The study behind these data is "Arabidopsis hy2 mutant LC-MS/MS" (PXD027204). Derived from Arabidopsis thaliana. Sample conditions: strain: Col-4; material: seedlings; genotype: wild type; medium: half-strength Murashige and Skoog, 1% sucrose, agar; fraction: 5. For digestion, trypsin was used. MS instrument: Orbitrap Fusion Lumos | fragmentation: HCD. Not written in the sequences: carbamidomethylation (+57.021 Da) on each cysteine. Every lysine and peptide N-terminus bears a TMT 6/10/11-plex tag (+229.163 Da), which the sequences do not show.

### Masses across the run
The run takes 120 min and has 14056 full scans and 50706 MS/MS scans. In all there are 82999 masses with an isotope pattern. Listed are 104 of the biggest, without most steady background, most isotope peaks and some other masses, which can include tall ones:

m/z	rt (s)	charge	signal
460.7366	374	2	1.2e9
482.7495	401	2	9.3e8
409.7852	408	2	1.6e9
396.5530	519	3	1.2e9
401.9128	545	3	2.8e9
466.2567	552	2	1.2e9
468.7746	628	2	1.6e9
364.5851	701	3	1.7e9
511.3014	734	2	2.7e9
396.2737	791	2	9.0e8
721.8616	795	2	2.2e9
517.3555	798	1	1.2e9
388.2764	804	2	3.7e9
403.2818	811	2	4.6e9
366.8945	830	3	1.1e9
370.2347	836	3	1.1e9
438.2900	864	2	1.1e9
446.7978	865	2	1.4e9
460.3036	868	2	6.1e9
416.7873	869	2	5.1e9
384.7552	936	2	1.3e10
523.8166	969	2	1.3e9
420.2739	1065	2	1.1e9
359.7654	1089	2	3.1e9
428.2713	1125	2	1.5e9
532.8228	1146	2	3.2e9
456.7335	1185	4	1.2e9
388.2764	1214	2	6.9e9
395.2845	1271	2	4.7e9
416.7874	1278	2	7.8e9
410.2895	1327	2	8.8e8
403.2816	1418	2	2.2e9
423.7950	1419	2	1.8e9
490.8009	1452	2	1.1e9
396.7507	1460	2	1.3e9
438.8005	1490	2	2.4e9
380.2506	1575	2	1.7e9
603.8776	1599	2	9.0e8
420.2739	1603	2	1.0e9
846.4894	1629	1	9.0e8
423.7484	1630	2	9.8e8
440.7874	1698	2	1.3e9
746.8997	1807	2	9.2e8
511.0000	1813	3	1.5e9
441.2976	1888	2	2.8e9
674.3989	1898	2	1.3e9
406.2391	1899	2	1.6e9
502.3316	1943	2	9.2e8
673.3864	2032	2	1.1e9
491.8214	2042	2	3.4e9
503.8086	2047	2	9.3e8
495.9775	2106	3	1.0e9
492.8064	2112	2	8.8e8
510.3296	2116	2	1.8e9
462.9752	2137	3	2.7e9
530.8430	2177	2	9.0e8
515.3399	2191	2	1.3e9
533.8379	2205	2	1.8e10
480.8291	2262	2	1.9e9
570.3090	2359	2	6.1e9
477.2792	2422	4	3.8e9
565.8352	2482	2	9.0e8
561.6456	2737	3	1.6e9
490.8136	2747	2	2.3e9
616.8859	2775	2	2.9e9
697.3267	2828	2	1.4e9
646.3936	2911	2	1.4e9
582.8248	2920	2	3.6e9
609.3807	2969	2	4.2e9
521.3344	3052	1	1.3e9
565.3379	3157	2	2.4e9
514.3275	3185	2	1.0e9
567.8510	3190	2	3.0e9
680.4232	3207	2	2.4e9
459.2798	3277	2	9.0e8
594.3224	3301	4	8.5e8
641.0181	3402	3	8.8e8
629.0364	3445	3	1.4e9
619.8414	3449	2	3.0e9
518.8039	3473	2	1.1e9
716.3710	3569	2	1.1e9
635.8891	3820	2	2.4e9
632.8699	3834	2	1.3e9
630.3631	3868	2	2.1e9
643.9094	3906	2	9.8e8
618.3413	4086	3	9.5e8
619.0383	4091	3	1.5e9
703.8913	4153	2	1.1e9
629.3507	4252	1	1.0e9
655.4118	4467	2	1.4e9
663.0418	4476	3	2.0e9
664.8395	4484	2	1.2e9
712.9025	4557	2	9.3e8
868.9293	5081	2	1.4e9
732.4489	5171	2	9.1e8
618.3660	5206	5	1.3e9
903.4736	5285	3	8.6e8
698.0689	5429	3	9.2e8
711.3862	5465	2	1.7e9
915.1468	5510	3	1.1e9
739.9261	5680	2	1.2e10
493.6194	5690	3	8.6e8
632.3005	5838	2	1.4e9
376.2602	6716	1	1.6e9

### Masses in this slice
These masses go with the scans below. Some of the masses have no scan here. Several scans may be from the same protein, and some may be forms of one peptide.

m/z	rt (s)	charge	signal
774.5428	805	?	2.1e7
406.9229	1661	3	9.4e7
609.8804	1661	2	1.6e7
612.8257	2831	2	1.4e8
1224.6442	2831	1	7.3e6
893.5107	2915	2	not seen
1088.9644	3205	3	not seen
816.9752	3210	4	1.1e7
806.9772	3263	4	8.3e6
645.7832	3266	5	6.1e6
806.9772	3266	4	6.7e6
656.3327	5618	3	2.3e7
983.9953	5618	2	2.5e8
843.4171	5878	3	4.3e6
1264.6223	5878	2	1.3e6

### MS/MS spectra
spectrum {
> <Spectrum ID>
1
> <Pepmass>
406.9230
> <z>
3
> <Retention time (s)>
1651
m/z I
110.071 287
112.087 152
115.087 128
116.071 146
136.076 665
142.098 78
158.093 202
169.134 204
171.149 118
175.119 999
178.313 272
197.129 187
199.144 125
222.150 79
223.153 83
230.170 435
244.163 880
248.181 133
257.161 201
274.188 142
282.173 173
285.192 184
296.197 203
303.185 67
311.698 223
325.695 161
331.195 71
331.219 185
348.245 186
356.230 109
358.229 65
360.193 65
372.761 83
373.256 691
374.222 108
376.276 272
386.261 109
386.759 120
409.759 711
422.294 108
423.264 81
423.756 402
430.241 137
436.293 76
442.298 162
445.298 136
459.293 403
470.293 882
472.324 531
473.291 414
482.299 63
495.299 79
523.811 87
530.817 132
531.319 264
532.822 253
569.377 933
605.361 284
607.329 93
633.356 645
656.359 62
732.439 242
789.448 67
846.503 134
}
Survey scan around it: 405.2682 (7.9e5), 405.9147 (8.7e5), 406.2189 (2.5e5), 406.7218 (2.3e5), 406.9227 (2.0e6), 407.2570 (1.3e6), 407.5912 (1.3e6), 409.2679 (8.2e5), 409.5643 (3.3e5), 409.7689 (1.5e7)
Matches:
1. TRYPVVVR, probability 0.99
From: Photosystem I reaction center subunit IV A, chloroplastic (PSAE1, Q9S831) (or a close relative)
Annotated peaks:
mz,ion
112.09,immonium R-NH3
136.08,immonium Y
158.09,y1-NH3
169.13,PV-CO internal
171.15,VV-CO internal
175.12,y1
197.13,PV internal
199.14,VV internal
230.17,intact tag
244.16,b2²⁺
257.16,y2-NH3
274.19,y2
285.19,y5²⁺
296.20,PVV internal
325.70,b3²⁺
331.22,b1
356.23,y3-NH3
360.19,YPV internal
373.26,y3
374.22,b4²⁺
423.76,b5²⁺
470.29,b2-NH3
472.32,y4
473.29,b6²⁺
569.38,y5
633.36,b3-NH3
732.44,y6
846.50,b5

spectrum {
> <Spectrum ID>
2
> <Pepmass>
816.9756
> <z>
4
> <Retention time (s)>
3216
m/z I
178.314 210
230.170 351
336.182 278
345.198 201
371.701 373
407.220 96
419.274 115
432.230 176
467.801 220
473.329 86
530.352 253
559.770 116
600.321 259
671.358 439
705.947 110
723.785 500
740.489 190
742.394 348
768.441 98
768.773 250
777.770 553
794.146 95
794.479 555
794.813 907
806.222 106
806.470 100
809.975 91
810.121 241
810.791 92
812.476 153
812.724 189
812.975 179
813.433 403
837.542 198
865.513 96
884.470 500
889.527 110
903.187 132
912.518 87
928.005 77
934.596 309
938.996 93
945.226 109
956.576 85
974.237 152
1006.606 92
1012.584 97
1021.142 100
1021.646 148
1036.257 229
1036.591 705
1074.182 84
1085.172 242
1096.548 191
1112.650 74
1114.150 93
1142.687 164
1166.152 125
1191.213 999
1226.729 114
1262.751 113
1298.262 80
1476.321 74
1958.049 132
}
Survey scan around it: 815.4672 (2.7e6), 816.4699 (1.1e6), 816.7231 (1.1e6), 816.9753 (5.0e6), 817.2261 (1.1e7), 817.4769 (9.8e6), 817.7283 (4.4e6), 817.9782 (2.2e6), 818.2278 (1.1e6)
Matches: no confident match

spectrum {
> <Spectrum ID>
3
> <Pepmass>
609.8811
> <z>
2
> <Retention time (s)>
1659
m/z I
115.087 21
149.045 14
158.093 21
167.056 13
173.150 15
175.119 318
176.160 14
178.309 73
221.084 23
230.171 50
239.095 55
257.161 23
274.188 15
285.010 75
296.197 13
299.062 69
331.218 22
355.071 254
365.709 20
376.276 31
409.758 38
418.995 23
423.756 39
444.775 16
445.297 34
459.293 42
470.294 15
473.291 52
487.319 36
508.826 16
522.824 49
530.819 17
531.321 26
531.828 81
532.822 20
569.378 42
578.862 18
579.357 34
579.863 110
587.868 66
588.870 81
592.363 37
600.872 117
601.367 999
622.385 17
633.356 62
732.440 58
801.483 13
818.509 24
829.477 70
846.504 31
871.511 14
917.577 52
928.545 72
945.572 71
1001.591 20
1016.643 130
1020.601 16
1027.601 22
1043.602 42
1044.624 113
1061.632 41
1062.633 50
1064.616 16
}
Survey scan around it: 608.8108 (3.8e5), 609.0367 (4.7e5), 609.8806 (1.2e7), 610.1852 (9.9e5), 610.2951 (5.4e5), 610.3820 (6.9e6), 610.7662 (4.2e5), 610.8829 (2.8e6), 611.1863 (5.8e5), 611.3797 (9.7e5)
Same neutral mass as scan 1, at another charge and at about the same time. Recurring here: scan 1's b1, b5, b5²⁺, b6²⁺, y1, y2, y5 and y6.
Matches:
1. TRYPVVVR, probability 0.99
From: Photosystem I reaction center subunit IV A, chloroplastic (PSAE1, Q9S831) (or a close relative)
Annotated peaks:
mz,ion
158.09,y1-NH3
175.12,y1
230.17,intact tag
257.16,y2-NH3
274.19,y2
296.20,PVV internal
331.22,b1
365.71,b4-NH3²⁺
423.76,b5²⁺
444.78,y7²⁺
470.29,b2-NH3
473.29,b6²⁺
487.32,b2
522.82,b7²⁺
569.38,y5
600.87,prec-H2O²⁺
601.37,prec-NH3²⁺
622.39,a3
633.36,b3-NH3
732.44,y6
818.51,a5
829.48,b5-NH3
846.50,b5
871.51,y7-NH3
917.58,a6
928.55,b6-NH3
945.57,b6

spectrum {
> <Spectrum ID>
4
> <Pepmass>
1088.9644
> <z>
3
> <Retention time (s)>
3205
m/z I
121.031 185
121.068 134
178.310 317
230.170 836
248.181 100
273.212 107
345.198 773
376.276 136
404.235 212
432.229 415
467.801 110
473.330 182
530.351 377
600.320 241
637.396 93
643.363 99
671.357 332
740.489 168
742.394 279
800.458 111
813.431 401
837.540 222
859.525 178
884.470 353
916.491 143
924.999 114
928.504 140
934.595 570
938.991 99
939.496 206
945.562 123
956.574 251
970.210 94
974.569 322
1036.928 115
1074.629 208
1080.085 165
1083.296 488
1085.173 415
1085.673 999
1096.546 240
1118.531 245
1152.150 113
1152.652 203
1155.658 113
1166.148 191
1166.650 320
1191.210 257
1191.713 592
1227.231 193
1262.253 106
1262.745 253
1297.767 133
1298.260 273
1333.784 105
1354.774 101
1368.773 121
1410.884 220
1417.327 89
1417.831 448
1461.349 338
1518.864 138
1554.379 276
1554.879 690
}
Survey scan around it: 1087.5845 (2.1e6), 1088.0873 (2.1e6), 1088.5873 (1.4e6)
Matches:
1. DSPAAAAAPDGATATKPKPPPIGPK with a sodium ion in place of a proton (+21.982 Da) (unlocalised), probability 0.90
From: Photosystem I reaction center subunit IV A, chloroplastic (PSAE1, Q9S831)
Annotated peaks:
mz,ion
230.17,intact tag
345.20,b1
376.28,y1
404.24,a2
432.23,b2
467.80,y7²⁺
473.33,y2
530.35,y3
600.32,b4
643.36,a5
671.36,b5
740.49,y5
742.39,b6
813.43,b7
837.54,y6
884.47,b8
934.60,y7
938.99,b16²⁺
939.50,b16²⁺ isotope
1083.30,prec-NH3³⁺
1118.53,b10
1166.15,b18²⁺
1166.65,b18²⁺ isotope
1191.21,y17²⁺
1191.71,y17²⁺ isotope
1262.25,y19²⁺
1262.75,y19²⁺ isotope
1297.77,y20²⁺
1298.26,y20²⁺ isotope
1417.33,y23²⁺

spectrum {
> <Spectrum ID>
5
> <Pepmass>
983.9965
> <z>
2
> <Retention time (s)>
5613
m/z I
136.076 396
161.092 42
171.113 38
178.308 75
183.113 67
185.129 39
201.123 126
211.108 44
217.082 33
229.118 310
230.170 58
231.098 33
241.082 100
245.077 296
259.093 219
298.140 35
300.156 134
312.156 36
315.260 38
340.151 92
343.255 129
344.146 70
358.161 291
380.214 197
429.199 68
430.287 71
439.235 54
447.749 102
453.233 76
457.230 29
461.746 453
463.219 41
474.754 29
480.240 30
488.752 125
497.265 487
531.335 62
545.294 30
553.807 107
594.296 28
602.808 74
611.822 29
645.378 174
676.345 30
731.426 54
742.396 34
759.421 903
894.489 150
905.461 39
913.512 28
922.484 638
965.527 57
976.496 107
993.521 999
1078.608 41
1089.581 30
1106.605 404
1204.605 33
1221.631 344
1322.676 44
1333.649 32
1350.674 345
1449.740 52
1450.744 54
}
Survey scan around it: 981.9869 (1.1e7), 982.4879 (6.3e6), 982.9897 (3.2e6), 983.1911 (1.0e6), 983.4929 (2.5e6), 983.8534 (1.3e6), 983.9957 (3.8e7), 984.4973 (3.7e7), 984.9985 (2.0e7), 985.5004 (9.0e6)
Matches:
1. ISTNNYALDEVEEVAA, probability 0.99
From: Photosystem I reaction center subunit IV A, chloroplastic (PSAE1, Q9S831)
Annotated peaks:
mz,ion
136.08,immonium Y
161.09,y2
171.11,VA internal
185.13,AL internal
201.12,LD-CO internal
217.08,DE-CO internal
229.12,LD internal
230.17,intact tag
231.10,EE-CO internal
241.08,EE-H2O internal
245.08,DE internal
259.09,EE internal
300.16,ALD internal
315.26,a1
340.15,LDE-H2O internal
343.26,b1
344.15,DEV internal
358.16,LDE internal
429.20,ALDE internal
430.29,b2
457.23,LDEV internal
463.22,YALD internal
531.34,b3
645.38,b4
731.43,a5
742.40,b5-NH3
759.42,b5
894.49,a6
905.46,b6-NH3
922.48,b6
965.53,a7
976.50,b7-NH3
993.52,b7
1078.61,a8
1089.58,b8-NH3
1106.61,b8
1204.61,b9-NH3
1221.63,b9
1322.68,a10
1333.65,b10-NH3
1350.67,b10
1449.74,b11
1450.74,b11 isotope

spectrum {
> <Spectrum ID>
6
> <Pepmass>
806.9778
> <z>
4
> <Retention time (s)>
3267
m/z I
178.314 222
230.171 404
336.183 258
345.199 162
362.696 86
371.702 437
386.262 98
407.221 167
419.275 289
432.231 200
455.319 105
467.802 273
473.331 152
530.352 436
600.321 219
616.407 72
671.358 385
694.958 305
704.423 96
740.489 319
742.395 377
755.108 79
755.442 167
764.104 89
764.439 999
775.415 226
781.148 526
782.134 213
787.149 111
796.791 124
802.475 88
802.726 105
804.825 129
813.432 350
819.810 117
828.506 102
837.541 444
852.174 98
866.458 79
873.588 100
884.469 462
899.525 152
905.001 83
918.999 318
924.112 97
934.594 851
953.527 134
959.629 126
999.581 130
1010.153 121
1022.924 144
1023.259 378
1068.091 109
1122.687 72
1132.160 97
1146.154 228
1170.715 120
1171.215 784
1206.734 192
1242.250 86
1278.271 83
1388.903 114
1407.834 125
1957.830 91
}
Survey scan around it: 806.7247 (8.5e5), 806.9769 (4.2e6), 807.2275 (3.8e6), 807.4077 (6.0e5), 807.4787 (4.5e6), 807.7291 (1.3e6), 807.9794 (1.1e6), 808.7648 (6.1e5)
Compared with scan 4, the neutral mass is about 39.99 Da lighter. Shared peaks include that scan's b7, b8, y2, y3, y5, y6, y7 and y7²⁺. Moved by the same mass, divided by the ion's charge: scan 4's b16²⁺ to 919.00, b18²⁺ to 1146.15, y17²⁺ to 1171.22, y19²⁺ to 1242.25.
Matches:
1. DSPAAAAAPD(-18.01)GATATKPKPPPIGPK, probability 0.80
2. DSPAAAAAPDGAT(-18.01)ATKPKPPPIGPK, probability 0.05
The fragments leave the site open.
From: Photosystem I reaction center subunit IV A, chloroplastic (PSAE1, Q9S831)
Annotated peaks (first sequence):
mz,ion
230.17,intact tag
345.20,b1
419.28,y6²⁺
432.23,b2
455.32,y2-H2O
467.80,y7²⁺
473.33,y2
530.35,y3
600.32,b4
616.41,y11³⁺
671.36,b5
694.96,y9²⁺
740.49,y5
742.40,b6
764.44,b18³⁺
781.15,y17³⁺
796.79,b19³⁺
802.48,prec-H2O⁴⁺
802.73,prec-NH3⁴⁺
804.83,y18³⁺
813.43,b7
828.51,y19³⁺
837.54,y6
866.46,b8-H2O
873.59,y10²⁺
884.47,b8
919.00,b16²⁺
924.11,y11²⁺
934.59,y7
959.63,y12²⁺
1010.15,y13²⁺
1122.69,y16²⁺
1146.15,b18²⁺
1171.22,y17²⁺
1206.73,y18²⁺
1242.25,y19²⁺
1388.90,y9

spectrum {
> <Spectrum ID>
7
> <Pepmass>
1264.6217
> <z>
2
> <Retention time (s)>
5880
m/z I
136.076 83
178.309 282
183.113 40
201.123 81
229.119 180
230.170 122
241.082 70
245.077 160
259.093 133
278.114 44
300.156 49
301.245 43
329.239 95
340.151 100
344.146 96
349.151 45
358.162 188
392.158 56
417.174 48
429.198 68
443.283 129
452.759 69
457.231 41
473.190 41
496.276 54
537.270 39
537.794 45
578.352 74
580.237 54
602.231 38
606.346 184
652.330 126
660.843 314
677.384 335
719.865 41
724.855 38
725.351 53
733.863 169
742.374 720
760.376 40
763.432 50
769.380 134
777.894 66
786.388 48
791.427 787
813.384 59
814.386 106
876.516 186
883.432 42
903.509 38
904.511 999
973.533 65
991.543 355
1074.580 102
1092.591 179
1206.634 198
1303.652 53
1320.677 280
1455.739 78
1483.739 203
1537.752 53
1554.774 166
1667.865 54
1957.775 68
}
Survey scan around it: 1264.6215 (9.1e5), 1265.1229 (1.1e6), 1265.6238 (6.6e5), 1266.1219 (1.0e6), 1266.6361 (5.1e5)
Relative to scan 5, the neutral mass is about 561.25 Da heavier. Shifted by that mass: scan 5's b1 to 904.51 (b6 here), b2 to 991.54 (b7 here), b3 to 1092.59 (b8 here), b4 to 1206.63 (b9 here), b5 to 1320.68 (b10 here).
Matches:
1. VNYANISTNNYALDEVEEVAA, probability 0.99
From: Photosystem I reaction center subunit IV A, chloroplastic (PSAE1, Q9S831)
Annotated peaks:
mz,ion
136.08,immonium Y
183.11,IS-H2O internal
201.12,IS internal
229.12,LD internal
230.17,intact tag
241.08,EE-H2O internal
245.08,DE internal
259.09,EE internal
278.11,NY internal
300.16,ALD internal
301.25,a1
329.24,b1
340.15,LDE-H2O internal
344.15,DEV internal
349.15,NYA internal
358.16,LDE internal
392.16,NNY internal
417.17,STNN internal
429.20,ALDE internal
443.28,b2
457.23,LDEV internal
473.19,DEVE internal
578.35,a3
606.35,b3
677.38,b4
763.43,a5
791.43,b5
876.52,a6
904.51,b6
973.53,b7-H2O
991.54,b7
1074.58,b8-H2O
1092.59,b8
1206.63,b9
1303.65,b10-NH3
1320.68,b10
1455.74,a11
1483.74,b11
1537.75,b12-NH3
1554.77,b12
1667.87,b13

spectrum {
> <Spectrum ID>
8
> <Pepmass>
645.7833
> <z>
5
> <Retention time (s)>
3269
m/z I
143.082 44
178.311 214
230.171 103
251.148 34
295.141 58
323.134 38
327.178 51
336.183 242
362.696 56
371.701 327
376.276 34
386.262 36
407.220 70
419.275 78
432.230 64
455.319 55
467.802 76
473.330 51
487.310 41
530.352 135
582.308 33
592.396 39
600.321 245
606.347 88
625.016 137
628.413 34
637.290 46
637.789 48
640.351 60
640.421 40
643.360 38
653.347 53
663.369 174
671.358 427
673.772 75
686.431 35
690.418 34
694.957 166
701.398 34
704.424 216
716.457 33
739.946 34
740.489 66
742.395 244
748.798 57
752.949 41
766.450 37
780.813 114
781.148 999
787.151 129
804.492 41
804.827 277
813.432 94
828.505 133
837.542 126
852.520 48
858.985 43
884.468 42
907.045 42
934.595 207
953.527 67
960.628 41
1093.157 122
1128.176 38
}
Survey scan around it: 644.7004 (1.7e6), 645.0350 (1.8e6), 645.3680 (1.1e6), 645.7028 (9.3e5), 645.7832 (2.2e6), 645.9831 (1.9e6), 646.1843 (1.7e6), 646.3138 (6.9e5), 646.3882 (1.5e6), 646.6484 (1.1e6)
Matches:
1. DSPAAAAAPD(-18.01)GATATKPKPPPIGPK, probability 0.40
2. DSPAAAAAPDGAT(-18.01)ATKPKPPPIGPK, probability 0.20
3. DSPAAAAAPDGATAT(-18.01)KPKPPPIGPK, probability 0.20
The fragments leave the site open.
From: Photosystem I reaction center subunit IV A, chloroplastic (PSAE1, Q9S831)
Annotated peaks (first sequence):
mz,ion
143.08,AA internal
230.17,intact tag
323.13,APD(-18.01)G internal
376.28,y1
419.28,y6²⁺
432.23,b2
455.32,y2-H2O
467.80,y7²⁺
473.33,y2
530.35,y3
582.31,b4-H2O
600.32,b4
643.36,a5
653.35,b5-H2O
671.36,b5
673.77,y13³⁺
694.96,y9²⁺
716.46,y15³⁺
740.49,y5
742.40,b6
748.80,y16³⁺
781.15,y17³⁺
804.83,y18³⁺
813.43,b7
828.51,y19³⁺
837.54,y6
884.47,b8
934.60,y7

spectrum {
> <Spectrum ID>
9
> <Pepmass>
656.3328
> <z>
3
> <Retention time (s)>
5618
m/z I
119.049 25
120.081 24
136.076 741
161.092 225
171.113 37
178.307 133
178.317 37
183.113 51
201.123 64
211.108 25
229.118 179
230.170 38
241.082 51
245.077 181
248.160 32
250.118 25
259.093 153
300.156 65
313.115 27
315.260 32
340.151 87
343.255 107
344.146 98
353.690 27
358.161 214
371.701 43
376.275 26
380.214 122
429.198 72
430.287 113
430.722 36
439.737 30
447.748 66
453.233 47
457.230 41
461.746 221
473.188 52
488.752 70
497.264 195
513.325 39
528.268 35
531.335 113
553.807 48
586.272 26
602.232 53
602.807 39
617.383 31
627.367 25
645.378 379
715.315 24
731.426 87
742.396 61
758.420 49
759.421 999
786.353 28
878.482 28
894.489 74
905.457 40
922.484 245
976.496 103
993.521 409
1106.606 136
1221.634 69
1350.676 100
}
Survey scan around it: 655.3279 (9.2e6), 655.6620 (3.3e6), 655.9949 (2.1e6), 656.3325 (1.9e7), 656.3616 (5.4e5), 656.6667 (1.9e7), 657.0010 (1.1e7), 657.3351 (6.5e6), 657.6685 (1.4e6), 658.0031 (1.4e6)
The same neutral mass as scan 5, at another charge and at about the same time. The peaks in common include that scan's b4, b5, b6, b7, b8, b9, b10 and y2.
Matches:
1. ISTNNYALDEVEEVAA, probability 0.99
From: Photosystem I reaction center subunit IV A, chloroplastic (PSAE1, Q9S831)
Annotated peaks:
mz,ion
136.08,immonium Y
161.09,y2
171.11,VA internal
201.12,LD-CO internal
229.12,LD internal
230.17,intact tag
241.08,EE-H2O internal
245.08,DE internal
259.09,EE internal
300.16,ALD internal
315.26,a1
340.15,LDE-H2O internal
343.26,b1
344.15,DEV internal
358.16,LDE internal
429.20,ALDE internal
430.29,b2
457.23,LDEV internal
473.19,DEVE internal
513.33,b3-H2O
531.34,b3
617.38,a4
627.37,b4-H2O
645.38,b4
731.43,a5
742.40,b5-NH3
759.42,b5
894.49,a6
905.46,b6-NH3
922.48,b6
976.50,b7-NH3
993.52,b7
1106.61,b8
1221.63,b9
1350.68,b10

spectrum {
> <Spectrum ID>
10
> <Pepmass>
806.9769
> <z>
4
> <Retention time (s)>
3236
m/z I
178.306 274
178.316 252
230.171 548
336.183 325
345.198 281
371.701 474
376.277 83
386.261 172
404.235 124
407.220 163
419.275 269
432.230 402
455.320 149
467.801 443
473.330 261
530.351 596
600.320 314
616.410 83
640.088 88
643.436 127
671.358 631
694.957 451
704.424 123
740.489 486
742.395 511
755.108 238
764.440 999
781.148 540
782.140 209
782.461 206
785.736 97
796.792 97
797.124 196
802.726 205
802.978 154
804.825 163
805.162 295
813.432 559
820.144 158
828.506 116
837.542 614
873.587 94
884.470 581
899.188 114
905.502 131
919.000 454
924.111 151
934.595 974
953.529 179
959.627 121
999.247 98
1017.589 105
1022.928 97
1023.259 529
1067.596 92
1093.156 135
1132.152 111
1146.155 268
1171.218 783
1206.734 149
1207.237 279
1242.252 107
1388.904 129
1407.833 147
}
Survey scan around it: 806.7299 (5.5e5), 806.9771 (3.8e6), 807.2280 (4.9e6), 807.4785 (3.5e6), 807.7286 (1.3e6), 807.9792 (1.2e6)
Compared with scan 4, this peptide measures about 39.99 Da lighter. Recurring here: that scan's b8, y1, y2, y3, y5, y6, y7 and y7²⁺. Moved by the same mass, divided by the ion's charge: scan 4's b16²⁺ to 919.00, b18²⁺ to 1146.16, y17²⁺ to 1171.22, y19²⁺ to 1242.25.
Matches:
1. DSPAAAAAPD(-18.01)GATATKPKPPPIGPK, probability 0.55
2. DSPAAAAAPDGAT(-18.01)ATKPKPPPIGPK, probability 0.30
The fragments leave the site open.
From: Photosystem I reaction center subunit IV A, chloroplastic (PSAE1, Q9S831)
Annotated peaks (first sequence):
mz,ion
230.17,intact tag
345.20,b1
376.28,y1
404.24,a2
419.28,y6²⁺
432.23,b2
455.32,y2-H2O
467.80,y7²⁺
473.33,y2
530.35,y3
600.32,b4
616.41,y11³⁺
640.09,y12³⁺
643.44,y4
671.36,b5
694.96,y9²⁺
740.49,y5
742.40,b6
764.44,b18³⁺
781.15,y17³⁺
796.79,b19³⁺
797.12,b19³⁺ isotope
802.73,prec-NH3⁴⁺
802.98,prec-NH3⁴⁺ isotope
804.83,y18³⁺
805.16,y18³⁺ isotope
813.43,b7
828.51,y19³⁺
837.54,y6
873.59,y10²⁺
884.47,b8
899.19,b22³⁺
919.00,b16²⁺
924.11,y11²⁺
934.60,y7
959.63,y12²⁺
1146.16,b18²⁺
1171.22,y17²⁺
1206.73,y18²⁺
1207.24,y18²⁺ isotope
1242.25,y19²⁺
1388.90,y9

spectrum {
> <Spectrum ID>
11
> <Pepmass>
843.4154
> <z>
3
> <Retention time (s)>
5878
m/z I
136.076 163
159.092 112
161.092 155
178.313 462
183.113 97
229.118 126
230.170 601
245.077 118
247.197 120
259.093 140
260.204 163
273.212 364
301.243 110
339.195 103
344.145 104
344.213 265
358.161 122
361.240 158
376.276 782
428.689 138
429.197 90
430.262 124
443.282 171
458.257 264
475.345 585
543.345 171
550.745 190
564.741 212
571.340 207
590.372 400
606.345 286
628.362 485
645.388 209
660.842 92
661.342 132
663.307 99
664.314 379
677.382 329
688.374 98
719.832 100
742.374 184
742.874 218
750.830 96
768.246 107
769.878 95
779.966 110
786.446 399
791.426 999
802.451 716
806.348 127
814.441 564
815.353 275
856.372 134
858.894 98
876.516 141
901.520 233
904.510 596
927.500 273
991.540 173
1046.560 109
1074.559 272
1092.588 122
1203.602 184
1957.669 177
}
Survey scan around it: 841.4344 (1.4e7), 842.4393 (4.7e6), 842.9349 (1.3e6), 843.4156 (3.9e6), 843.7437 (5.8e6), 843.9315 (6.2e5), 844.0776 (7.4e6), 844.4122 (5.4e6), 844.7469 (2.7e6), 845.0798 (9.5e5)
The same neutral mass as scan 7, in a different charge state and at about the same time. Shared peaks include that scan's b2, b3, b4, b5, b6, b7 and b8.
Matches:
1. VNYANISTNNYALDEVEEVAA, probability 0.90
From: Photosystem I reaction center subunit IV A, chloroplastic (PSAE1, Q9S831)
Annotated peaks:
mz,ion
136.08,immonium Y
161.09,y2
230.17,intact tag
301.24,a1
344.15,DEV internal
358.16,LDE internal
429.20,ALDE internal
443.28,b2
606.35,b3
677.38,b4
791.43,b5
876.52,a6
904.51,b6
991.54,b7
1092.59,b8

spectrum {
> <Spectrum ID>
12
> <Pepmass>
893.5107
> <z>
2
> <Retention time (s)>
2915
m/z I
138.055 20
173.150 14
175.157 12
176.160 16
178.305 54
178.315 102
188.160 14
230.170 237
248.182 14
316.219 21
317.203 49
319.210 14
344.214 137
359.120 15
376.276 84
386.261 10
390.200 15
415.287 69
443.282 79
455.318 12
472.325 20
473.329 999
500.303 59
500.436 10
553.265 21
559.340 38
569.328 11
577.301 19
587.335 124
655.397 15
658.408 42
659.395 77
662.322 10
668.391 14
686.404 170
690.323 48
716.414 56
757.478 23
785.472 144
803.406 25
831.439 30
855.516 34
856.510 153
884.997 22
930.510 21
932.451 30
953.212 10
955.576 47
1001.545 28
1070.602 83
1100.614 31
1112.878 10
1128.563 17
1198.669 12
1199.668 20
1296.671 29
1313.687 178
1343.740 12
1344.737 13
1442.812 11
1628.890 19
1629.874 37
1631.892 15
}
Matches:
1. NVGSVVAVDQDPK, probability 0.99
From: Photosystem I reaction center subunit IV A, chloroplastic (PSAE1, Q9S831) (or a close relative)
Annotated peaks:
mz,ion
230.17,intact tag
316.22,a1
344.21,b1
359.12,DQD internal
376.28,y1
415.29,a2
443.28,b2
455.32,y2-H2O
473.33,y2
500.30,b3
559.34,a4
569.33,b4-H2O
587.34,b4
658.41,a5
668.39,b5-H2O
686.40,b5
716.41,y4
757.48,a6
785.47,b6
831.44,y5
856.51,b7
885.00,prec-NH3²⁺
930.51,y6
955.58,b8
1001.55,y7
1070.60,b9
1100.61,y8
1198.67,b10
1296.67,b11-NH3
1313.69,b11
1343.74,y11
1344.74,y11 isotope
1442.81,y12

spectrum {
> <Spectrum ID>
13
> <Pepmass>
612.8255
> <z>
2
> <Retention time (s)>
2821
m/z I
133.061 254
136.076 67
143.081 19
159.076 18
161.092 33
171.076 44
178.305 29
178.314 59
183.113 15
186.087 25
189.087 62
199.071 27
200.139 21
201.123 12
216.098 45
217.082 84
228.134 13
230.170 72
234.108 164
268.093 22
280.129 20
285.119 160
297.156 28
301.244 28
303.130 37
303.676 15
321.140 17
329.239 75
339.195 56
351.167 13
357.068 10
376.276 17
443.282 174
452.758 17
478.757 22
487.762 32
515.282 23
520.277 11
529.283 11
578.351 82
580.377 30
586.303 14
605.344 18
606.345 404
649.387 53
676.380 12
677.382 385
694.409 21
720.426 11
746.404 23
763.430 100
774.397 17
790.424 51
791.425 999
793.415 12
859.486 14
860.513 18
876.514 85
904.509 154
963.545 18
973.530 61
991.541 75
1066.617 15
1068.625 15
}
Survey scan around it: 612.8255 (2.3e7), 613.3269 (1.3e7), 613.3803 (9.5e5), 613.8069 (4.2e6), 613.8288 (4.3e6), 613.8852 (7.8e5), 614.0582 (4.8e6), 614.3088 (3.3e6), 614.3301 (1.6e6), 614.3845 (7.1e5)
Relative to scan 11, this peptide measures about 1303.59 Da lighter. Recurring here: that scan's b2, b3, b4, b5, b6 and b7.
Matches:
1. VNYANISTN, probability 0.99
From: Photosystem I reaction center subunit IV A, chloroplastic (PSAE1, Q9S831) (or a close relative)
Annotated peaks:
mz,ion
133.06,y1
136.08,immonium Y
161.09,ST-CO internal
171.08,ST-H2O internal
183.11,IS-H2O internal
186.09,AN internal
189.09,ST internal
200.14,NI-CO internal
201.12,IS internal
216.10,y2-H2O
217.08,y2-NH3
228.13,NI internal
230.17,intact tag
234.11,y2
301.24,a1
303.13,y3-H2O
321.14,y3
329.24,b1
443.28,b2
578.35,a3
606.35,b3
649.39,a4
677.38,b4
763.43,a5
774.40,b5-NH3
791.43,b5
876.51,a6
904.51,b6
963.55,a7
973.53,b7-H2O
991.54,b7

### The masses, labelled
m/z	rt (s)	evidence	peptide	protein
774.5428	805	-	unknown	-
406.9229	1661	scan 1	TRYPVVVR	PSAE1 (or a close relative)
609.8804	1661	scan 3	TRYPVVVR	PSAE1 (or a close relative)
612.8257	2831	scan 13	VNYANISTN	PSAE1 (or a close relative)
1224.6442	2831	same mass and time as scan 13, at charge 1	VNYANISTN	PSAE1 (or a close relative)
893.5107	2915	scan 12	NVGSVVAVDQDPK	PSAE1 (or a close relative)
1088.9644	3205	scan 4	DSPAAAAAPDGATATKPKPPPIGPK with a sodium ion in place of a proton (+21.982 Da); the site is not settled	PSAE1
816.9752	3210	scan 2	unknown	-
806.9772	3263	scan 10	DSPAAAAAPD(-18.01)GATATKPKPPPIGPK (site uncertain)	PSAE1
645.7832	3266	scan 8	DSPAAAAAPD(-18.01)GATATKPKPPPIGPK (site uncertain)	PSAE1
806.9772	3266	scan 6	DSPAAAAAPD(-18.01)GATATKPKPPPIGPK (site uncertain)	PSAE1
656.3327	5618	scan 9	ISTNNYALDEVEEVAA	PSAE1
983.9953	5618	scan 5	ISTNNYALDEVEEVAA	PSAE1
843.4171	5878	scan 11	VNYANISTNNYALDEVEEVAA	PSAE1
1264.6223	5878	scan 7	VNYANISTNNYALDEVEEVAA	PSAE1

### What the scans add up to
- Scans 1, 3, 4, 5, 6, 7, 8, 9, 10, 11, 12 and 13: 6 peptides of Photosystem I reaction center subunit IV A, chloroplastic (PSAE1, Q9S831). These scans cover residues 58-82, 99-119 and 123-143 of its 143 residues. 3 of the peptides could also come from a close relative.